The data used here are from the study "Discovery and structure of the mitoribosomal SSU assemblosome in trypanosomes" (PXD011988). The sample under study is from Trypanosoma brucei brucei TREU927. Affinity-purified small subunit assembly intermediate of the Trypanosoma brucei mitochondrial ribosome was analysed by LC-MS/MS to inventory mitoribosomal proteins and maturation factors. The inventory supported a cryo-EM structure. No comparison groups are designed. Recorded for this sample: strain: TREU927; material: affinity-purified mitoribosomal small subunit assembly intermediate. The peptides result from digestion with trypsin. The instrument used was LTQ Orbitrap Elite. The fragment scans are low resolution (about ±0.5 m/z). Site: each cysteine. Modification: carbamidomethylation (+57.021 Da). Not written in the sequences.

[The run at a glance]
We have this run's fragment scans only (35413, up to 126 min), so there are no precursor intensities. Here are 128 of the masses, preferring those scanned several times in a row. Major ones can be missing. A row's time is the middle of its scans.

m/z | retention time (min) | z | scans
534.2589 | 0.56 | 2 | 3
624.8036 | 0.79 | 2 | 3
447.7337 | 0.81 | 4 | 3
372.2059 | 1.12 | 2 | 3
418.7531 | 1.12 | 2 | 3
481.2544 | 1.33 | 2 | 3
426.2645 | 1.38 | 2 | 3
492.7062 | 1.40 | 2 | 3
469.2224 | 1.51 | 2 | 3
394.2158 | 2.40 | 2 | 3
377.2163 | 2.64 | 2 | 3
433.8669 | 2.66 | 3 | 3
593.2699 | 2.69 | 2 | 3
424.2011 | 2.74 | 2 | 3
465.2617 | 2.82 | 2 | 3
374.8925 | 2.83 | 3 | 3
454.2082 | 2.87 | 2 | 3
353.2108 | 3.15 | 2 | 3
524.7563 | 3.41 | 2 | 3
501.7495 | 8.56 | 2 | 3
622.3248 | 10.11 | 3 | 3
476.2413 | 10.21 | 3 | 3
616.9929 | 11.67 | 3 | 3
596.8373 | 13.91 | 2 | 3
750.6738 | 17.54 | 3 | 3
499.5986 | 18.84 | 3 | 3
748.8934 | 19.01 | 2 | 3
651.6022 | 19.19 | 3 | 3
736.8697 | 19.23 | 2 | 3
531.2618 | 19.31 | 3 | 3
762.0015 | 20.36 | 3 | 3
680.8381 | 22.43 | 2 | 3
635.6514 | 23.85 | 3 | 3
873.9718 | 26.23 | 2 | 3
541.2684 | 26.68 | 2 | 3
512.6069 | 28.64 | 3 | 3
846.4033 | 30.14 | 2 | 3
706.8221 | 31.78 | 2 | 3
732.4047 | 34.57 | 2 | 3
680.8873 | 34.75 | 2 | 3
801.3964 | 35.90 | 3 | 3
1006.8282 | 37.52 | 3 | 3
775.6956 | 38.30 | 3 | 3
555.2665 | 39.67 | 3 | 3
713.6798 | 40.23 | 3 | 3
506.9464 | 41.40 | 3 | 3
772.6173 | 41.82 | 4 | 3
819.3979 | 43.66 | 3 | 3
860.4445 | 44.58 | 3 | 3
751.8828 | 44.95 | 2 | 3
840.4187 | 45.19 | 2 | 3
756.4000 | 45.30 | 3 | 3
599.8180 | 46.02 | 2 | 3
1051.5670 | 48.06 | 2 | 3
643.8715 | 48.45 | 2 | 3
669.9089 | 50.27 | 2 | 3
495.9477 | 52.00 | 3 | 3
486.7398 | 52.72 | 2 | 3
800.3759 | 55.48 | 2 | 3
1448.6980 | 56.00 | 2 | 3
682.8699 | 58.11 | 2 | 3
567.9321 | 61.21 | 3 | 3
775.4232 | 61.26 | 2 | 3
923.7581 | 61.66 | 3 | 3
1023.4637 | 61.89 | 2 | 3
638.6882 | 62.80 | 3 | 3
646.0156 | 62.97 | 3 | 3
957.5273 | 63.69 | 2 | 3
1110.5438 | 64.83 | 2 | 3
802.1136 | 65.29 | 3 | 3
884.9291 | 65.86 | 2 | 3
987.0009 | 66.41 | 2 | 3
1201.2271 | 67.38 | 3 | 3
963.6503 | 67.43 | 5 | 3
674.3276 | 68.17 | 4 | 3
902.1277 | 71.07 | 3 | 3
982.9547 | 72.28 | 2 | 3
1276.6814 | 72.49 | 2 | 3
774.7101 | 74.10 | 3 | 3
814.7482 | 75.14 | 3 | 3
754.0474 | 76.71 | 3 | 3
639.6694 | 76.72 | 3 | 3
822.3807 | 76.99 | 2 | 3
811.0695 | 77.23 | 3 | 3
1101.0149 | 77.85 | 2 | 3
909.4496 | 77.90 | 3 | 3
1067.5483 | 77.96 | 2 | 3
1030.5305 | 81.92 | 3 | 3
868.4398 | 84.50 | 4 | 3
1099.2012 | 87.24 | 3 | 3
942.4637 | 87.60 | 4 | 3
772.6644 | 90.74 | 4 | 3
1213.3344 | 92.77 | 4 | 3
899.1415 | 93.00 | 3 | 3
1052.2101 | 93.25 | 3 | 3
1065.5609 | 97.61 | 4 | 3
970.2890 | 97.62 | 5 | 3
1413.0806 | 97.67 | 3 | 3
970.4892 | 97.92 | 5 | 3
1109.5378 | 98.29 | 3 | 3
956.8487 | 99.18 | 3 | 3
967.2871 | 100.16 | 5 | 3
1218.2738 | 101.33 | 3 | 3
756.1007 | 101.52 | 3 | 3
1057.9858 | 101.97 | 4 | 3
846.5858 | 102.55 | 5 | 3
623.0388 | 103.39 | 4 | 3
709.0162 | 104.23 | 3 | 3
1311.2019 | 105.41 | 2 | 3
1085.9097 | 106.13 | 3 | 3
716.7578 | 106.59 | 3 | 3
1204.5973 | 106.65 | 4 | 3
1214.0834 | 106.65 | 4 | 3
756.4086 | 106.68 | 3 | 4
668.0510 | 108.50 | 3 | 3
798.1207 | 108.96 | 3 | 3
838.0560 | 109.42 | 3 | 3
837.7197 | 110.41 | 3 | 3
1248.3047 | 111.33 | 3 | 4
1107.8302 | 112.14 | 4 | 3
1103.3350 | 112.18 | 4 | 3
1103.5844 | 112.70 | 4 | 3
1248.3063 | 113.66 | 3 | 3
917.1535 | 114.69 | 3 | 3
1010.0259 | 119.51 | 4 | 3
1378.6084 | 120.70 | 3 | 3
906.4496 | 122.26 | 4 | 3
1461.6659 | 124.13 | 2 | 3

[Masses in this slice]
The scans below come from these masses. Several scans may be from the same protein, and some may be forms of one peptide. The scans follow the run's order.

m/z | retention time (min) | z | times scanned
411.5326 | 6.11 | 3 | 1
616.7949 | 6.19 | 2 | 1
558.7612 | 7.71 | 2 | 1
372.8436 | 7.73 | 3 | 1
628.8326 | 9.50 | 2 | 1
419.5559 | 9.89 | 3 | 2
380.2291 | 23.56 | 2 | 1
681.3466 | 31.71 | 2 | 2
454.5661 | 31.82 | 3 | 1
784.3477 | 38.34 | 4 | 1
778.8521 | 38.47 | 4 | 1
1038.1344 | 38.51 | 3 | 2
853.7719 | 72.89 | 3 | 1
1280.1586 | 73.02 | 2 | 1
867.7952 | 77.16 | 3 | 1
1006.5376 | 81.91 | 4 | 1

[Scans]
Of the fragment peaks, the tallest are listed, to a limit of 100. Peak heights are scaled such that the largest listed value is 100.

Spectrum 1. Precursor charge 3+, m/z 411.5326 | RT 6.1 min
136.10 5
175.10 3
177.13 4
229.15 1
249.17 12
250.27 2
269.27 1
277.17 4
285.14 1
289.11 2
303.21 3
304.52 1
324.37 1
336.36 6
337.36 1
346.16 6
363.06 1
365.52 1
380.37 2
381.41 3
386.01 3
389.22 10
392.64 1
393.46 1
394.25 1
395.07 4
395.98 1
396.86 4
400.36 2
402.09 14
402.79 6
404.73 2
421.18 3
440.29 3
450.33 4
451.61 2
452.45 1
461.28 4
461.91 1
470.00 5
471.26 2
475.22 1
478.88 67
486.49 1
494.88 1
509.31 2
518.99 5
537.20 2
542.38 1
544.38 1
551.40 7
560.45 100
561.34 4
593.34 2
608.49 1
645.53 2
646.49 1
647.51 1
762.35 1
Fragment assignments: y1 +R (175.10), y2 +Q (303.21), y7^2 (450.33), y8^2 +G (478.88), y9^2 +Y (560.45), b2 +IY (277.17), b4 +GH (471.26), a2 (249.17), immonium Y (136.10)
What it could be:
  IYGHGCEIQR: 0.99
Protein: 3-hydroxyacyl-CoA dehydrogenase C-terminal domain-containing protein (Tb10.70.3190, Q38BJ2)

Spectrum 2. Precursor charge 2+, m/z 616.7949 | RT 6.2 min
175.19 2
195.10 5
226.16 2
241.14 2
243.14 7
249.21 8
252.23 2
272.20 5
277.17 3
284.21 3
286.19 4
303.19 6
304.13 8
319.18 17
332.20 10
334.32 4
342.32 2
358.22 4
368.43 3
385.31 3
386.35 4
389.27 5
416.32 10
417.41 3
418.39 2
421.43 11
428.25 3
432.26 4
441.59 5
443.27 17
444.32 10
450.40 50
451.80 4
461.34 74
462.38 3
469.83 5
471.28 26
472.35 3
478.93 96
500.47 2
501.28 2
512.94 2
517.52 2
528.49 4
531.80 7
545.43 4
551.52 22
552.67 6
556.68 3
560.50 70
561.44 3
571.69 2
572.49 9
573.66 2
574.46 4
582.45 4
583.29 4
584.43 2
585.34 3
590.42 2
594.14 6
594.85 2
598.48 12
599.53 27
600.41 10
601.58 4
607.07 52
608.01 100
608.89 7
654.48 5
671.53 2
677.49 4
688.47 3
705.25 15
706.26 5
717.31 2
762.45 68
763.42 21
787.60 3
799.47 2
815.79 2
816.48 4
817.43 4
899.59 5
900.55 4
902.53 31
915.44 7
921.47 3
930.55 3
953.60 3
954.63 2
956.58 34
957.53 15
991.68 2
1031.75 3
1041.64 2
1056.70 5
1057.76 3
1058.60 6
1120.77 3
The same neutral mass as scan 1, at another charge and at about the same time. Shared peaks include scan 1's b2, b4, y1, y2, y7^2, y8^2 and y9^2.
Fragment assignments: y1 +R (175.19), y2 +Q (303.19), y3 +I (416.32), y4 +E (545.43), y5 +C (705.25), y6 +G (762.45), y7^2 +H (450.40), y8 +G (956.58), y8^2 (478.93), y9^2 +Y (560.50), b2 +IY (277.17), b3 +G (334.32), b4 +H (471.28), b7 +GCE (817.43), b8 +I (930.55), b9 +Q (1058.60), y2-NH3 (286.19), y9-H2O^2 (551.52), b7-H2O (799.47), a2 (249.21), a4 (443.27), p-H2O^2 (608.01), y3 M+1 (417.41), b4 M+1 (472.35), y5 M+1 (706.26), y6 M+1 (763.42), y8 M+1 (957.53)
What it could be:
  IYGHGCEIQR: 0.99
Protein: 3-hydroxyacyl-CoA dehydrogenase C-terminal domain-containing protein (Tb10.70.3190, Q38BJ2)

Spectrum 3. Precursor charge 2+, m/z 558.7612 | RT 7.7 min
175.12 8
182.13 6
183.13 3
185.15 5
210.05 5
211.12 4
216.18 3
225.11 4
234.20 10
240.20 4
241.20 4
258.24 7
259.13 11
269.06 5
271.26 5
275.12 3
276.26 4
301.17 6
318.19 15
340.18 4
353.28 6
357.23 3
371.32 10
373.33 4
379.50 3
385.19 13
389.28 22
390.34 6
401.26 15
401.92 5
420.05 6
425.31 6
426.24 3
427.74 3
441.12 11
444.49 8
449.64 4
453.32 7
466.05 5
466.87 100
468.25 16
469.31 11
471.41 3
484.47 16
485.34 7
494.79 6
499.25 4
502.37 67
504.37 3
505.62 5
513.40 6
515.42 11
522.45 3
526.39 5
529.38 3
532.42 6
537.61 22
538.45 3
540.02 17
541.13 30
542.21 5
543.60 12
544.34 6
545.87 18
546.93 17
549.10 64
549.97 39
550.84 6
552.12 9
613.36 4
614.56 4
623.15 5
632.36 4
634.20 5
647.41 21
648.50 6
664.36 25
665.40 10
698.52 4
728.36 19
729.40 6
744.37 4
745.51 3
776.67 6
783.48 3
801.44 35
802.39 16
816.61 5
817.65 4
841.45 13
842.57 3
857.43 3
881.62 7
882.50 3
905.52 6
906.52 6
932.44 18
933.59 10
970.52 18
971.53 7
Fragment assignments: y2 +EK (276.26), y3 +I (389.28), y4 +D (504.37), y5 +C (664.36), y6 +H (801.44), y6^2 (401.26), y7 +M (932.44), y7^2 (466.87), y8^2 +A (502.37), b2 +IA (185.15), b4 +MH (453.32), b5 +C (613.36), b6 +D (728.36), b7 +I (841.45), b8 +E (970.52), y2-H2O (258.24), y2-NH3 (259.13), y3-H2O (371.32), y6-H2O (783.48), y3 M+1 (390.34), y5 M+1 (665.40), b6 M+1 (729.40), y6 M+1 (802.39), b7 M+1 (842.57), y7 M+1 (933.59), b8 M+1 (971.53)
What it could be:
  IAMHCDIEK: 0.99
Protein: 3-hydroxyacyl-CoA dehydrogenase C-terminal domain-containing protein (Tb10.70.3190, Q38BJ2)

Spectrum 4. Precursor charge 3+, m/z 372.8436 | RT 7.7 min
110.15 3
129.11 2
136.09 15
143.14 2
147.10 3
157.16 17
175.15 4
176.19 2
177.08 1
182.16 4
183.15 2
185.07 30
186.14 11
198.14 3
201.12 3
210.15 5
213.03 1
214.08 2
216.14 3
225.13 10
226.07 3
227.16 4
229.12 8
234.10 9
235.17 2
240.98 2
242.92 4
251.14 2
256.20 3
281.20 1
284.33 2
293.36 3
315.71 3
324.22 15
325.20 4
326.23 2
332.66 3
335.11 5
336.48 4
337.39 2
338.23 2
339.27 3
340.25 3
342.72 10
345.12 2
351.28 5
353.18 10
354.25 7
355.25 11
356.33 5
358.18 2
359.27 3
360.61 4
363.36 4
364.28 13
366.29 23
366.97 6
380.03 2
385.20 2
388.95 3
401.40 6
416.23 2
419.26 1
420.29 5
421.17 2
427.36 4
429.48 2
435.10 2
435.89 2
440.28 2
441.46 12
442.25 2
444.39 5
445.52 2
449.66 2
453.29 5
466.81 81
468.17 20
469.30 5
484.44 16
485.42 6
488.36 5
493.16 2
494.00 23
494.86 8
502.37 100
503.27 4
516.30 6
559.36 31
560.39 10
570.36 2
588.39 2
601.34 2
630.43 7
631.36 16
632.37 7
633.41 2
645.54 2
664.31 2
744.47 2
Same neutral mass as scan 3, in a different charge state and at about the same time. Recurring here: that scan's b2, b4, y7^2 and y8^2.
Fragment assignments: y1 +K (147.10), y7^2 (466.81), y8^2 +A (502.37), b2 +IA (185.07), b4 +MH (453.29), a2 (157.16), immonium H (110.15)
What it could be:
  IAMHCDIEK: 0.99
Protein: 3-hydroxyacyl-CoA dehydrogenase C-terminal domain-containing protein (Tb10.70.3190, Q38BJ2)

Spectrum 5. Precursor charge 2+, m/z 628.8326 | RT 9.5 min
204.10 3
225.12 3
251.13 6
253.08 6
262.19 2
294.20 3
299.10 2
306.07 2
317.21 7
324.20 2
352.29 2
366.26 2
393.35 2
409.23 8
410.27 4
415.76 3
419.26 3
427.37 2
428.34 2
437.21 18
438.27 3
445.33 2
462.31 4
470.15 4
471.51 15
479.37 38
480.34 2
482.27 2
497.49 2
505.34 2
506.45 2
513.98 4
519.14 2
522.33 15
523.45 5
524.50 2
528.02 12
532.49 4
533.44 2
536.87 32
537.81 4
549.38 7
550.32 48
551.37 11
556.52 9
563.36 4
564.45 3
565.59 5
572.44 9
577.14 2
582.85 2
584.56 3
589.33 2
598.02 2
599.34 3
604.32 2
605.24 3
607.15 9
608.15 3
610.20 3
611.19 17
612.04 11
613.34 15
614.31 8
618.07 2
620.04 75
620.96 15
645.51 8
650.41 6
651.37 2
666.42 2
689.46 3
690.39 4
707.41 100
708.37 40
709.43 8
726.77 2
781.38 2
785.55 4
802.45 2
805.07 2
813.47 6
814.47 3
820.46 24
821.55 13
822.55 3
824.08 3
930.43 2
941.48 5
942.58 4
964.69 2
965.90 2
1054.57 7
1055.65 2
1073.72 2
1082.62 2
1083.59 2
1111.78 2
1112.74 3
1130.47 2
Fragment assignments: y2 +SR (262.19), y4 +TV (462.31), y5 +S (549.38), y6 +T (650.41), y7 +G (707.41), y8 +L (820.46), y9^2 +H (479.37), y10^2 +D (536.87), y11^2 +A (572.44), b4 (437.21), b5 +L (550.32), b11 (1082.62), y7-H2O (689.46), y8-H2O (802.45), y10-H2O^2 (528.02), b4-H2O (419.26), b6-H2O (589.33), a4 (409.23), a5 (522.33), p-H2O^2 (620.04), b4 M+1 (438.27), b5 M+1 (551.37), y6 M+1 (651.37), y8 M+1 (821.55), b11 M+1 (1083.59)
What it could be:
  LADHLGTSTVSR: 0.99
Protein: 3-hydroxyacyl-CoA dehydrogenase C-terminal domain-containing protein (Tb10.70.3190, Q38BJ2)

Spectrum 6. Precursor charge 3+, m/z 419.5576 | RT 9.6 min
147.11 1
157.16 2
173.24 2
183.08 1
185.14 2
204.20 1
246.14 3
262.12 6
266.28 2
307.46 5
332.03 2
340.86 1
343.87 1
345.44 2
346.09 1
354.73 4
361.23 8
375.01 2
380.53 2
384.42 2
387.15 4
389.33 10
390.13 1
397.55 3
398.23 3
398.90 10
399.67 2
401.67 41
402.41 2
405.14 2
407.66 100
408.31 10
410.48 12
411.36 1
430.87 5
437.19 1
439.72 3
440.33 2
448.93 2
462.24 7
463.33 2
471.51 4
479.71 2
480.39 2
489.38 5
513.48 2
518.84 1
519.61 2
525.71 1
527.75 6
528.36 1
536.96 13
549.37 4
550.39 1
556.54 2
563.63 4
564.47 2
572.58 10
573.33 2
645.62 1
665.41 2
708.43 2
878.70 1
Same neutral mass as scan 5, in a different charge state and at about the same time. Shared peaks include scan 5's y2, y4, y5, y10^2 and y11^2.
Fragment assignments: y2 +SR (262.12), y3 +V (361.23), y4 +T (462.24), y5 +S (549.37), y8^2 +LGT (410.48), y10^2 +DH (536.96), y11^2 +A (572.58), b8^2 (398.23), b9^2 +T (448.93), y8-H2O^2 (401.67), b8-H2O^2 (389.33), y4 M+1 (463.33)
What it could be:
  LADHLGTSTVSR: 0.99
Protein: 3-hydroxyacyl-CoA dehydrogenase C-terminal domain-containing protein (Tb10.70.3190, Q38BJ2)

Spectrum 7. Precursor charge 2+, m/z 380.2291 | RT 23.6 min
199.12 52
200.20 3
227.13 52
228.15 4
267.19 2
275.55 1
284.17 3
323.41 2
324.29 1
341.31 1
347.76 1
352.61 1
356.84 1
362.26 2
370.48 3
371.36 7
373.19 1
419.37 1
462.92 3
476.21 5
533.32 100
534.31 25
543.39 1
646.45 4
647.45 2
Fragment assignments: y4 (476.21), y5 +G (533.32), y6 +L (646.45), b2 +LL (227.13), b3 +G (284.17), a2 (199.12), p-H2O^2 (371.36), y5 M+1 (534.31), y6 M+1 (647.45)
What it could be:
  LLGGPFR: 0.99
Protein: 3-hydroxyacyl-CoA dehydrogenase C-terminal domain-containing protein (Tb10.70.3190, Q38BJ2)

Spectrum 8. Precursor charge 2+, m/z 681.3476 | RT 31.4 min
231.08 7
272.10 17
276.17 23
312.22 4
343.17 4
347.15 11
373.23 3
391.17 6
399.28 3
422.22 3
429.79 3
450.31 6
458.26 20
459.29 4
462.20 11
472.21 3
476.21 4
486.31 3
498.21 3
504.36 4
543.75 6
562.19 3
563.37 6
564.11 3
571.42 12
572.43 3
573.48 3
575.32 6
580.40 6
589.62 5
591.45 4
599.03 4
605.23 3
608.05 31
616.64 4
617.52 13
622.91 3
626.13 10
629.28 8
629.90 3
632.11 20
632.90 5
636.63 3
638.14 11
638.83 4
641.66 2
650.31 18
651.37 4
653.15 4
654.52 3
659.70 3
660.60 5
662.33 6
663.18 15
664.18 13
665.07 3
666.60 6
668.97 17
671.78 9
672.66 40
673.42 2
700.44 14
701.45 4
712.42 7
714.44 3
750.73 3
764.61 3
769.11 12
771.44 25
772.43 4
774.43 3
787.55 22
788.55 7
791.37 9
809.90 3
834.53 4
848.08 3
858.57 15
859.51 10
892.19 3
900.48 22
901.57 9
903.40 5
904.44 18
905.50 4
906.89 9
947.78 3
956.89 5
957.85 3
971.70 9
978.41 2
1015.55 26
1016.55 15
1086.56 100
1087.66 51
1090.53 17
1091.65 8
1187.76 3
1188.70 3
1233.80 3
Fragment assignments: y2 +PR (272.10), y3 +W (458.26), y4 +L (571.42), y5 +E (700.44), y6 +A (771.44), y7 +E (900.48), y8 +D (1015.55), y9 +A (1086.56), y10^2 +K (608.05), b2 +FK (276.17), b3 +A (347.15), b4 +D (462.20), b6 +EA (662.33), b7 +E (791.37), b8 +L (904.44), b9 +W (1090.53), b7-NH3 (774.43), p-H2O^2 (672.66), y3 M+1 (459.29), y4 M+1 (572.43), y5 M+1 (701.45), y6 M+1 (772.43), y7 M+1 (901.57), b8 M+1 (905.50), y8 M+1 (1016.55), y9 M+1 (1087.66), b9 M+1 (1091.65)
What it could be:
  FKADEAELWPR: 0.99
Protein: 3-hydroxyacyl-CoA dehydrogenase C-terminal domain-containing protein (Tb10.70.3190, Q38BJ2)

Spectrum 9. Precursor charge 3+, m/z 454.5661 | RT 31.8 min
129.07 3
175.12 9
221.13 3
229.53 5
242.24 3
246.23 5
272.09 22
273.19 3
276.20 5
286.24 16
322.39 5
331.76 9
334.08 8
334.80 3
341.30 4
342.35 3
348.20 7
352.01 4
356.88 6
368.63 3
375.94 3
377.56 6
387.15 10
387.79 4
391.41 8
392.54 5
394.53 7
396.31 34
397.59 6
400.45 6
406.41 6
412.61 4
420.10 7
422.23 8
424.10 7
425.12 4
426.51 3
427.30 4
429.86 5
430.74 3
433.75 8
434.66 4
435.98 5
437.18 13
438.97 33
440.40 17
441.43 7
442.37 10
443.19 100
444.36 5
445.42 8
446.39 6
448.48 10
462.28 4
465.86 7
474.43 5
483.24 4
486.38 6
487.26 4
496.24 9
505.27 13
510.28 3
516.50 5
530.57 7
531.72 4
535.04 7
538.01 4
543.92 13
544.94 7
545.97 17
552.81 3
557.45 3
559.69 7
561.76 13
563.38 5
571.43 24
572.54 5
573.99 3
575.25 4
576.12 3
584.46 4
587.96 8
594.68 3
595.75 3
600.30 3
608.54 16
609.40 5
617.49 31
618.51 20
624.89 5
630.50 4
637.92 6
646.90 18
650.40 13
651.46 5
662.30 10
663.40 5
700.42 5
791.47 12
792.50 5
The same neutral mass as scan 8, at another charge and at about the same time. The peaks in common include scan 8's b2, b4, b6, b7, y2, y4 and y5.
Fragment assignments: y1 +R (175.12), y2 +P (272.09), y4 +LW (571.43), y4^2 (286.24), y5 +E (700.42), y9^2 (543.92), b2 +FK (276.20), b4 +AD (462.28), b6 +EA (662.30), b6^2 (331.76), b7 +E (791.47), b7^2 (396.31), b9^2 +LW (545.97), b7-H2O^2 (387.15), y4 M+1 (572.54), b6 M+1 (663.40), b7 M+1 (792.50)
What it could be:
  FKADEAELWPR: 0.99
Protein: 3-hydroxyacyl-CoA dehydrogenase C-terminal domain-containing protein (Tb10.70.3190, Q38BJ2)

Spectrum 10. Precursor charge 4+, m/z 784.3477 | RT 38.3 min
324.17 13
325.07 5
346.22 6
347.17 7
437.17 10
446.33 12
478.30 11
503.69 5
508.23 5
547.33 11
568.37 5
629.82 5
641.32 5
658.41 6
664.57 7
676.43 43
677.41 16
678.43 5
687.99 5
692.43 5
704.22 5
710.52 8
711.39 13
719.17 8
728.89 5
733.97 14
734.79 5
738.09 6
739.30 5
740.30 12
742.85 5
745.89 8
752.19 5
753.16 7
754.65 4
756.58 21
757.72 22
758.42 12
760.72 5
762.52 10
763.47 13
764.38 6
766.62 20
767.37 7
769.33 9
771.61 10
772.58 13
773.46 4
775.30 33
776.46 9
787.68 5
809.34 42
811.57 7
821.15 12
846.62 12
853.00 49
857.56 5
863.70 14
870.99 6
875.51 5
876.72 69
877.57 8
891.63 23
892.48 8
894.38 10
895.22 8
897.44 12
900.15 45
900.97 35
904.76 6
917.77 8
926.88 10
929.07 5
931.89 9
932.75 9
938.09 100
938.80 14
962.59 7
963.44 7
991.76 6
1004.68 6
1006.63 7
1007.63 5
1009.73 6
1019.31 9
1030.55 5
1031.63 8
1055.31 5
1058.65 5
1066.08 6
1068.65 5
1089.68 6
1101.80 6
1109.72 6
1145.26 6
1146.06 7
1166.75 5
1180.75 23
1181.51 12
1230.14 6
Fragment assignments: y4 (446.33), y5 +T (547.33), y6 +E (676.43), y7 +V (775.30), y8 +A (846.62), y10 +SA (1004.68), y15^2 (742.85), y16^2 +G (771.61), y17^2 +V (821.15), y23^3 (756.58), y25^3 +AS (809.34), y26^3 +M (853.00), y27^3 +A (876.72), y28^3 +A (900.15), y29^3 +L (938.09), b2 +YC (324.17), b3 +L (437.17), b4 +A (508.23), b6 +AM (710.52), b20^2 (1030.55), b21^2 +A (1066.08), b24^2 +SAA (1180.75), b25^2 +V (1230.14), y7-NH3 (758.42), y16-H2O^2 (762.52), b7-H2O (763.47), y6 M+1 (677.41), b7-H2O M+1 (764.38), y7 M+1 (776.46)
What it could be:
  YCLAAMASGGCTHNVGESGNASAAVETGTLR with a sodium ion in place of a proton (+21.982 Da) (unlocalised): 0.90
Protein: 3-hydroxyacyl-CoA dehydrogenase C-terminal domain-containing protein (Tb10.70.3190, Q38BJ2)

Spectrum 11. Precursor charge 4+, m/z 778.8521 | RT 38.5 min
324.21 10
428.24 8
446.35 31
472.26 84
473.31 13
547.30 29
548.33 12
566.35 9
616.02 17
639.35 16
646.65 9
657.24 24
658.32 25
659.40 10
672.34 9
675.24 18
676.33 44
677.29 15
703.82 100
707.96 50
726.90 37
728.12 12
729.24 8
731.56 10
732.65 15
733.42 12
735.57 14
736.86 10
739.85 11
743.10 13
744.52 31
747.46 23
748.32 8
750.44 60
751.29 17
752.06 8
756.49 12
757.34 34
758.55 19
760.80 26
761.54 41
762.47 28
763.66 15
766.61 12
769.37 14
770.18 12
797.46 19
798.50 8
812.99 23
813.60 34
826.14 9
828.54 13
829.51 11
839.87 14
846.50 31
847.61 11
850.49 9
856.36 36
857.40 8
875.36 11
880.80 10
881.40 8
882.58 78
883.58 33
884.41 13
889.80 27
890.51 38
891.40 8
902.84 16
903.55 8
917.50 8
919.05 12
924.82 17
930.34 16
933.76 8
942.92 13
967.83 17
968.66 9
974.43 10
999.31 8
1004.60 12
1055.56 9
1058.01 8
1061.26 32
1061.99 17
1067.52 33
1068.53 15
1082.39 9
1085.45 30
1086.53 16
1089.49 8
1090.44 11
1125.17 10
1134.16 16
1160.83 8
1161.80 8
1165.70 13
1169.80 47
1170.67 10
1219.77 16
Relative to scan 10, this peptide measures about 21.98 Da lighter. Shared peaks include that scan's b2, y4, y5, y6, y8 and y10. Moved by the same mass, divided by the ion's charge: that scan's b24^2 to 1169.80.
Fragment assignments: y4 (446.35), y5 +T (547.30), y6 +E (676.33), y8 +AV (846.50), y9 +A (917.50), y10 +S (1004.60), b2 +YC (324.21), b15^2 (797.46), b16^2 +G (826.14), b17^2 +E (890.51), b23^2 (1134.16), b24^2 +A (1169.80), y4-H2O (428.24), b17-H2O^2 (881.40), b22-H2O^2 (1089.49), y5 M+1 (548.33), y6 M+1 (677.29), y8 M+1 (847.61)
What it could be:
  YCLAAMASGGCTHNVGESGNASAAVETGTLR: 0.90
Protein: 3-hydroxyacyl-CoA dehydrogenase C-terminal domain-containing protein (Tb10.70.3190, Q38BJ2)

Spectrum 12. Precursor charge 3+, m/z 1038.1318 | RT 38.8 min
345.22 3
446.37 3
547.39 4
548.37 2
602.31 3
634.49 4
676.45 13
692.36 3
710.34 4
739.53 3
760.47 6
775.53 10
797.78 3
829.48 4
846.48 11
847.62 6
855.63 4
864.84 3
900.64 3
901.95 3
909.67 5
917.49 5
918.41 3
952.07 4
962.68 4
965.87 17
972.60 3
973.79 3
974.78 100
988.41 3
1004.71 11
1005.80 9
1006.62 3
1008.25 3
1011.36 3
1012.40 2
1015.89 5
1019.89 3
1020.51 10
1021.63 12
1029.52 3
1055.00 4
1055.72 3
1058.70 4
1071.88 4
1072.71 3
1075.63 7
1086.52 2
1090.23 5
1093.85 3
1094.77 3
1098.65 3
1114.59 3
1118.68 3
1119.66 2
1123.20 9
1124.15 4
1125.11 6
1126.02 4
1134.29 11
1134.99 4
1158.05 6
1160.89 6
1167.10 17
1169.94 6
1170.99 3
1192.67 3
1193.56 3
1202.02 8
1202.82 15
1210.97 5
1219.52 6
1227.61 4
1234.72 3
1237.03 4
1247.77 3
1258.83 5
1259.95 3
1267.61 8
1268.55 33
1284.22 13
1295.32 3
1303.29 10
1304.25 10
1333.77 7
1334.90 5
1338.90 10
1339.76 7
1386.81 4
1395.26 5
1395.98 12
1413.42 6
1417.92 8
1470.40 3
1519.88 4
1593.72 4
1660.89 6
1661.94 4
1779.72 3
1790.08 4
Same neutral mass as scan 11, in a different charge state and at about the same time. Recurring here: scan 11's b23^2, y4, y5, y6, y8, y9 and y10.
Fragment assignments: y4 (446.37), y5 +T (547.39), y6 +E (676.45), y7 +V (775.53), y8 +A (846.48), y9 +A (917.49), y10 +S (1004.71), y11 +A (1075.63), y14 +SGN (1333.77), y16 +GE (1519.88), y16^2 (760.47), y22^2 (1094.77), y23^2 +G (1123.20), y25^2 +AS (1202.02), y26^2 +M (1267.61), y27^2 +A (1303.29), y28^2 +A (1338.90), y29^2 +L (1395.26), b6 (710.34), b15 (1593.72), b17 +GE (1779.72), b21^2 (1055.00), b22^2 +S (1098.65), b23^2 +A (1134.29), y8-NH3 (829.48), b6-H2O (692.36), y8 M+1 (847.62), y9 M+1 (918.41), y10 M+1 (1005.80), y14 M+1 (1334.90)
What it could be:
  YCLAAMASGGCTHNVGESGNASAAVETGTLR: 0.99
Protein: 3-hydroxyacyl-CoA dehydrogenase C-terminal domain-containing protein (Tb10.70.3190, Q38BJ2)

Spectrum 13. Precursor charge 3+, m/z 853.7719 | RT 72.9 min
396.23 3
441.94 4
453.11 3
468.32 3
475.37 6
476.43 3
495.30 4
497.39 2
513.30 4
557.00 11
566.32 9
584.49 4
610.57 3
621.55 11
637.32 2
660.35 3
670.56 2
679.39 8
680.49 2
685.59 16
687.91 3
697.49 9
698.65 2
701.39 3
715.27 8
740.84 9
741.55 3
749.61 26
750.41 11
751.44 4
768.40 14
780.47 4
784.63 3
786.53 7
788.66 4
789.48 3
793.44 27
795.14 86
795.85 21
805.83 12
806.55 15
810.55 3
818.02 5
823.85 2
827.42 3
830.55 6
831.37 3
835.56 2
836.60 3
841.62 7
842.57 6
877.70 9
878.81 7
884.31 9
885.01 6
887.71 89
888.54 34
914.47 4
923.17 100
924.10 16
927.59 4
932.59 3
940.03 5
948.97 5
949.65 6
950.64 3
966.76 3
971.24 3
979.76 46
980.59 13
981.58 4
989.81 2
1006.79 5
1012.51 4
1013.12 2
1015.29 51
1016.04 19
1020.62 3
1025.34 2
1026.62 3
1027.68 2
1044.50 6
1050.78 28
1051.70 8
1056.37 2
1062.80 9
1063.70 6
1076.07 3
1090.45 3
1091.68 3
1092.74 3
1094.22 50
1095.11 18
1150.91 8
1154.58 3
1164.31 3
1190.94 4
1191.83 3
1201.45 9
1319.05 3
Fragment assignments: y6 (793.44), y8^2 +YR (557.00), y9^2 +E (621.55), y10^2 +Q (685.59), y11^2 +Q (749.61), y13^2 +YL (887.71), y14^2 +A (923.17), y15^2 +L (979.76), y16^2 +A (1015.29), y17^2 +A (1050.78), y18^2 +S (1094.22), y19^2 +L (1150.91), y20^2 +T (1201.45), b8 (715.27), b9 +A (786.53), b16^2 (884.31), b6-H2O (513.30), b8-H2O (697.49), b9-H2O (768.40), y12^2 or b15^2 (805.83), b8-H2O M+1 (698.65)
What it could be:
  ASTLSAALAYLQQEYRPYVVCR: 0.99
Protein: 3-hydroxyacyl-CoA dehydrogenase C-terminal domain-containing protein (Tb10.70.3190, Q38BJ2)

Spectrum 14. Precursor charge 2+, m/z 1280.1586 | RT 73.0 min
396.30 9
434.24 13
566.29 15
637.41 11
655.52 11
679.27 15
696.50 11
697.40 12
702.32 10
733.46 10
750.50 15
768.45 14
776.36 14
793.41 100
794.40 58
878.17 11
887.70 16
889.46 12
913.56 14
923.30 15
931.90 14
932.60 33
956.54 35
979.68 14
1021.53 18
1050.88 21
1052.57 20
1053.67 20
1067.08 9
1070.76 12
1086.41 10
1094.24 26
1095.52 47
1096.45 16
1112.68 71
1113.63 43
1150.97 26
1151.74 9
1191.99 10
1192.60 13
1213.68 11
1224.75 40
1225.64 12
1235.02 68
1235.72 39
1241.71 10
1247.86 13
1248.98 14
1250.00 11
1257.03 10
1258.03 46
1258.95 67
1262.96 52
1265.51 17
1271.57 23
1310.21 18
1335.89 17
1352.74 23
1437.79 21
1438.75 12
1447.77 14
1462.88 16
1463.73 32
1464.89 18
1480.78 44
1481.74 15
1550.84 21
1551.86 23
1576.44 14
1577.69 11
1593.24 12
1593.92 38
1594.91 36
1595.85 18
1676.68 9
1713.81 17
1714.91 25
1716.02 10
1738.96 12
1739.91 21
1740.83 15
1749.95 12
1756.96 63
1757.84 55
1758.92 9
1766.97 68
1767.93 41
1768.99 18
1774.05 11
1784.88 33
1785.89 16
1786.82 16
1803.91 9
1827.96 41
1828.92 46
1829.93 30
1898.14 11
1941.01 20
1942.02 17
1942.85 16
The same neutral mass as scan 13, at another charge and at about the same time. Recurring here: scan 13's y6, y13^2, y14^2, y15^2, y17^2 and y18^2.
Fragment assignments: y3 +VCR (434.24), y5 +YV (696.50), y6 +P (793.41), y8 +YR (1112.68), y9 +E (1241.71), y13 (1774.05), y13^2 (887.70), y14^2 +A (923.30), y15^2 +L (979.68), y17^2 +AA (1050.88), y18^2 +S (1094.24), b14 (1447.77), b16 +YR (1766.97), y6-NH3 (776.36), y10-NH3 (1352.74), y15-NH3 (1941.01), b8-H2O (697.40), b9-H2O (768.45), b16-NH3 (1749.95), b17^2 or y7-NH3 (932.60), y6 M+1 (794.40), y8 M+1 (1113.63), b16 M+1 (1767.93), y15-NH3 M+1 (1942.02)
What it could be:
  ASTLSAALAYLQQEYRPYVVCR: 0.99
Protein: 3-hydroxyacyl-CoA dehydrogenase C-terminal domain-containing protein (Tb10.70.3190, Q38BJ2)

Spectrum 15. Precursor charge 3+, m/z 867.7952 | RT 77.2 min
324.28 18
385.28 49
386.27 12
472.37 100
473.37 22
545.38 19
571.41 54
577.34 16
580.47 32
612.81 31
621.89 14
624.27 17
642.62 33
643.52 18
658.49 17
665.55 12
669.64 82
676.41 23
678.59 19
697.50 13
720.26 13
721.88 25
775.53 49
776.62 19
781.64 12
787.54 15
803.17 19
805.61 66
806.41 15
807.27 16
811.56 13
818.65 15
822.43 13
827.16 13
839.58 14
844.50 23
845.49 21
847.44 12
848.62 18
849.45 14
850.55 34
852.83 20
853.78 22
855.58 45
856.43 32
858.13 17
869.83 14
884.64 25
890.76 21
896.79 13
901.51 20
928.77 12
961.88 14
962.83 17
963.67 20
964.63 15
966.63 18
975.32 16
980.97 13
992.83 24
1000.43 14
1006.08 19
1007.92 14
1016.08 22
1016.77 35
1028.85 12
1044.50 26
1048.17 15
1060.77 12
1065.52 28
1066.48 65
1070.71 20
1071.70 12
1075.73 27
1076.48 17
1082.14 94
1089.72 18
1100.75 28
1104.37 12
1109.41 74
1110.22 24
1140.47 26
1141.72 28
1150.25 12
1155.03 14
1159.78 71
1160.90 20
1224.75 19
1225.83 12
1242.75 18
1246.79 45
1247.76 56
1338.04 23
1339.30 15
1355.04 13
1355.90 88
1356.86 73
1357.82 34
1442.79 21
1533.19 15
Fragment assignments: y3 +PLR (385.28), y4 +S (472.37), y5 +V (571.41), y6 +A (642.62), y7 +Y (805.61), y9 +SA (963.67), y11 +PV (1159.78), y11^2 (580.47), y12 +S (1246.79), y12^2 (624.27), b3 +PLI (324.28), b6 +PEF (697.50), b7 +N (811.56), b9 +CV (1070.71), b10 +A (1141.72), b11 +T (1242.75), b12 +I (1355.90), b12^2 (678.59), b13 +S (1442.79), b19^2 (1016.08), b21^2 +VS (1109.41), y7-H2O (787.54), b11-H2O (1224.75), b12-H2O^2 (669.64), y3 M+1 (386.27), y4 M+1 (473.37), y6 M+1 (643.52), y9 M+1 (964.63), b9 M+1 (1071.70), y11 M+1 (1160.90), b11-H2O M+1 (1225.83), b12 M+1 (1356.86)
What it could be:
  PLIPEFNCVATISPVSAYAVSPLR: 0.99
Protein: 3-hydroxyacyl-CoA dehydrogenase C-terminal domain-containing protein (Tb10.70.3190, Q38BJ2)

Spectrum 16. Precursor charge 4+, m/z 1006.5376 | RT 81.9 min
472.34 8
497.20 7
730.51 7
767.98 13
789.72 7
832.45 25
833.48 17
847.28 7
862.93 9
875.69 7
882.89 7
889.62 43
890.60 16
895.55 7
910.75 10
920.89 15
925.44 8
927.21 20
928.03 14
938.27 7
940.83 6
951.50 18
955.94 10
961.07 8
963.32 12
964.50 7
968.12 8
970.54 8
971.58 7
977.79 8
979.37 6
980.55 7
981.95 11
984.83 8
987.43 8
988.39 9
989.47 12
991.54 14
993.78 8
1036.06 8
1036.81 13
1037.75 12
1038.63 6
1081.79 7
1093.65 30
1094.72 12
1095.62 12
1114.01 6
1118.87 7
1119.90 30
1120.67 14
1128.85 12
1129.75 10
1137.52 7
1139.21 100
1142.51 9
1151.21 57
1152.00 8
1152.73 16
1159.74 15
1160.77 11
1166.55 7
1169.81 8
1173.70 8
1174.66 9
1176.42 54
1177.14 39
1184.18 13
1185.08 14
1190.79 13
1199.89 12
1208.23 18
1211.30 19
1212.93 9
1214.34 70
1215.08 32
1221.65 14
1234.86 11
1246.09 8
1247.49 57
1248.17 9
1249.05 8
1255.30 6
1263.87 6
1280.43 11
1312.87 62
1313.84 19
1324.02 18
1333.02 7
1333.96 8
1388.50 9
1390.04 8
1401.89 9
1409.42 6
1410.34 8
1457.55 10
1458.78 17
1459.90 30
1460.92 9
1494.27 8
Fragment assignments: y4 (472.34), y11 (1159.74), y23^2 (1263.87), y32^3 (1176.42), y33^3 +L (1214.34), y34^3 +V (1247.49), b5 (497.20), b11 (1173.70), b24^2 (1333.02), y11 M+1 (1160.77)
What it could be:
  ANVVLIGDEYVARPLIPEFNCVATISPVSAYAVSPLR plus a sodium ion in place of a proton (+21.982 Da), site not determined: 0.35
Protein: 3-hydroxyacyl-CoA dehydrogenase C-terminal domain-containing protein (Tb10.70.3190, Q38BJ2), if the peptide is right

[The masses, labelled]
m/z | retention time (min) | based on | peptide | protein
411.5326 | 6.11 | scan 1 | IYGHGCEIQR | 3-hydroxyacyl-CoA dehydrogenase C-terminal domain-containing protein (Q38BJ2)
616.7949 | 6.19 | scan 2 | IYGHGCEIQR | 3-hydroxyacyl-CoA dehydrogenase C-terminal domain-containing protein (Q38BJ2)
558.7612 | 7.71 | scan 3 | IAMHCDIEK | 3-hydroxyacyl-CoA dehydrogenase C-terminal domain-containing protein (Q38BJ2)
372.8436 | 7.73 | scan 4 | IAMHCDIEK | 3-hydroxyacyl-CoA dehydrogenase C-terminal domain-containing protein (Q38BJ2)
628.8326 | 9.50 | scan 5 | LADHLGTSTVSR | 3-hydroxyacyl-CoA dehydrogenase C-terminal domain-containing protein (Q38BJ2)
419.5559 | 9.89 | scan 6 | LADHLGTSTVSR | 3-hydroxyacyl-CoA dehydrogenase C-terminal domain-containing protein (Q38BJ2)
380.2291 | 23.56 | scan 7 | LLGGPFR | 3-hydroxyacyl-CoA dehydrogenase C-terminal domain-containing protein (Q38BJ2)
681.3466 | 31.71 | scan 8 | FKADEAELWPR | 3-hydroxyacyl-CoA dehydrogenase C-terminal domain-containing protein (Q38BJ2)
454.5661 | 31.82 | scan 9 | FKADEAELWPR | 3-hydroxyacyl-CoA dehydrogenase C-terminal domain-containing protein (Q38BJ2)
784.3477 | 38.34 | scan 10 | YCLAAMASGGCTHNVGESGNASAAVETGTLR plus a sodium ion in place of a proton (+21.982 Da), site not determined | 3-hydroxyacyl-CoA dehydrogenase C-terminal domain-containing protein (Q38BJ2)
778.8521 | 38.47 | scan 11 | YCLAAMASGGCTHNVGESGNASAAVETGTLR | 3-hydroxyacyl-CoA dehydrogenase C-terminal domain-containing protein (Q38BJ2)
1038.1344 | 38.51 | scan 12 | YCLAAMASGGCTHNVGESGNASAAVETGTLR | 3-hydroxyacyl-CoA dehydrogenase C-terminal domain-containing protein (Q38BJ2)
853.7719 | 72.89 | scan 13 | ASTLSAALAYLQQEYRPYVVCR | 3-hydroxyacyl-CoA dehydrogenase C-terminal domain-containing protein (Q38BJ2)
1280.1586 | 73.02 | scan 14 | ASTLSAALAYLQQEYRPYVVCR | 3-hydroxyacyl-CoA dehydrogenase C-terminal domain-containing protein (Q38BJ2)
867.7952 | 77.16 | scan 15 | PLIPEFNCVATISPVSAYAVSPLR | 3-hydroxyacyl-CoA dehydrogenase C-terminal domain-containing protein (Q38BJ2)
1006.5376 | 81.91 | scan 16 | ANVVLIGDEYVARPLIPEFNCVATISPVSAYAVSPLR plus a sodium ion in place of a proton (+21.982 Da), site not determined (only a guess) | 3-hydroxyacyl-CoA dehydrogenase C-terminal domain-containing protein (Q38BJ2), if the peptide is right

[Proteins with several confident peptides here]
- Scans 1, 2, 3, 4, 5, 6, 7, 8, 9, 10, 11, 12, 13, 14 and 15: 8 peptides of 3-hydroxyacyl-CoA dehydrogenase C-terminal domain-containing protein (Tb10.70.3190, Q38BJ2). These scans cover residues 752-782, 802-811, 825-835, 889-912, 931-952, 970-978 and 989-1007 of its 1183 residues. Scan 16 may belong here too.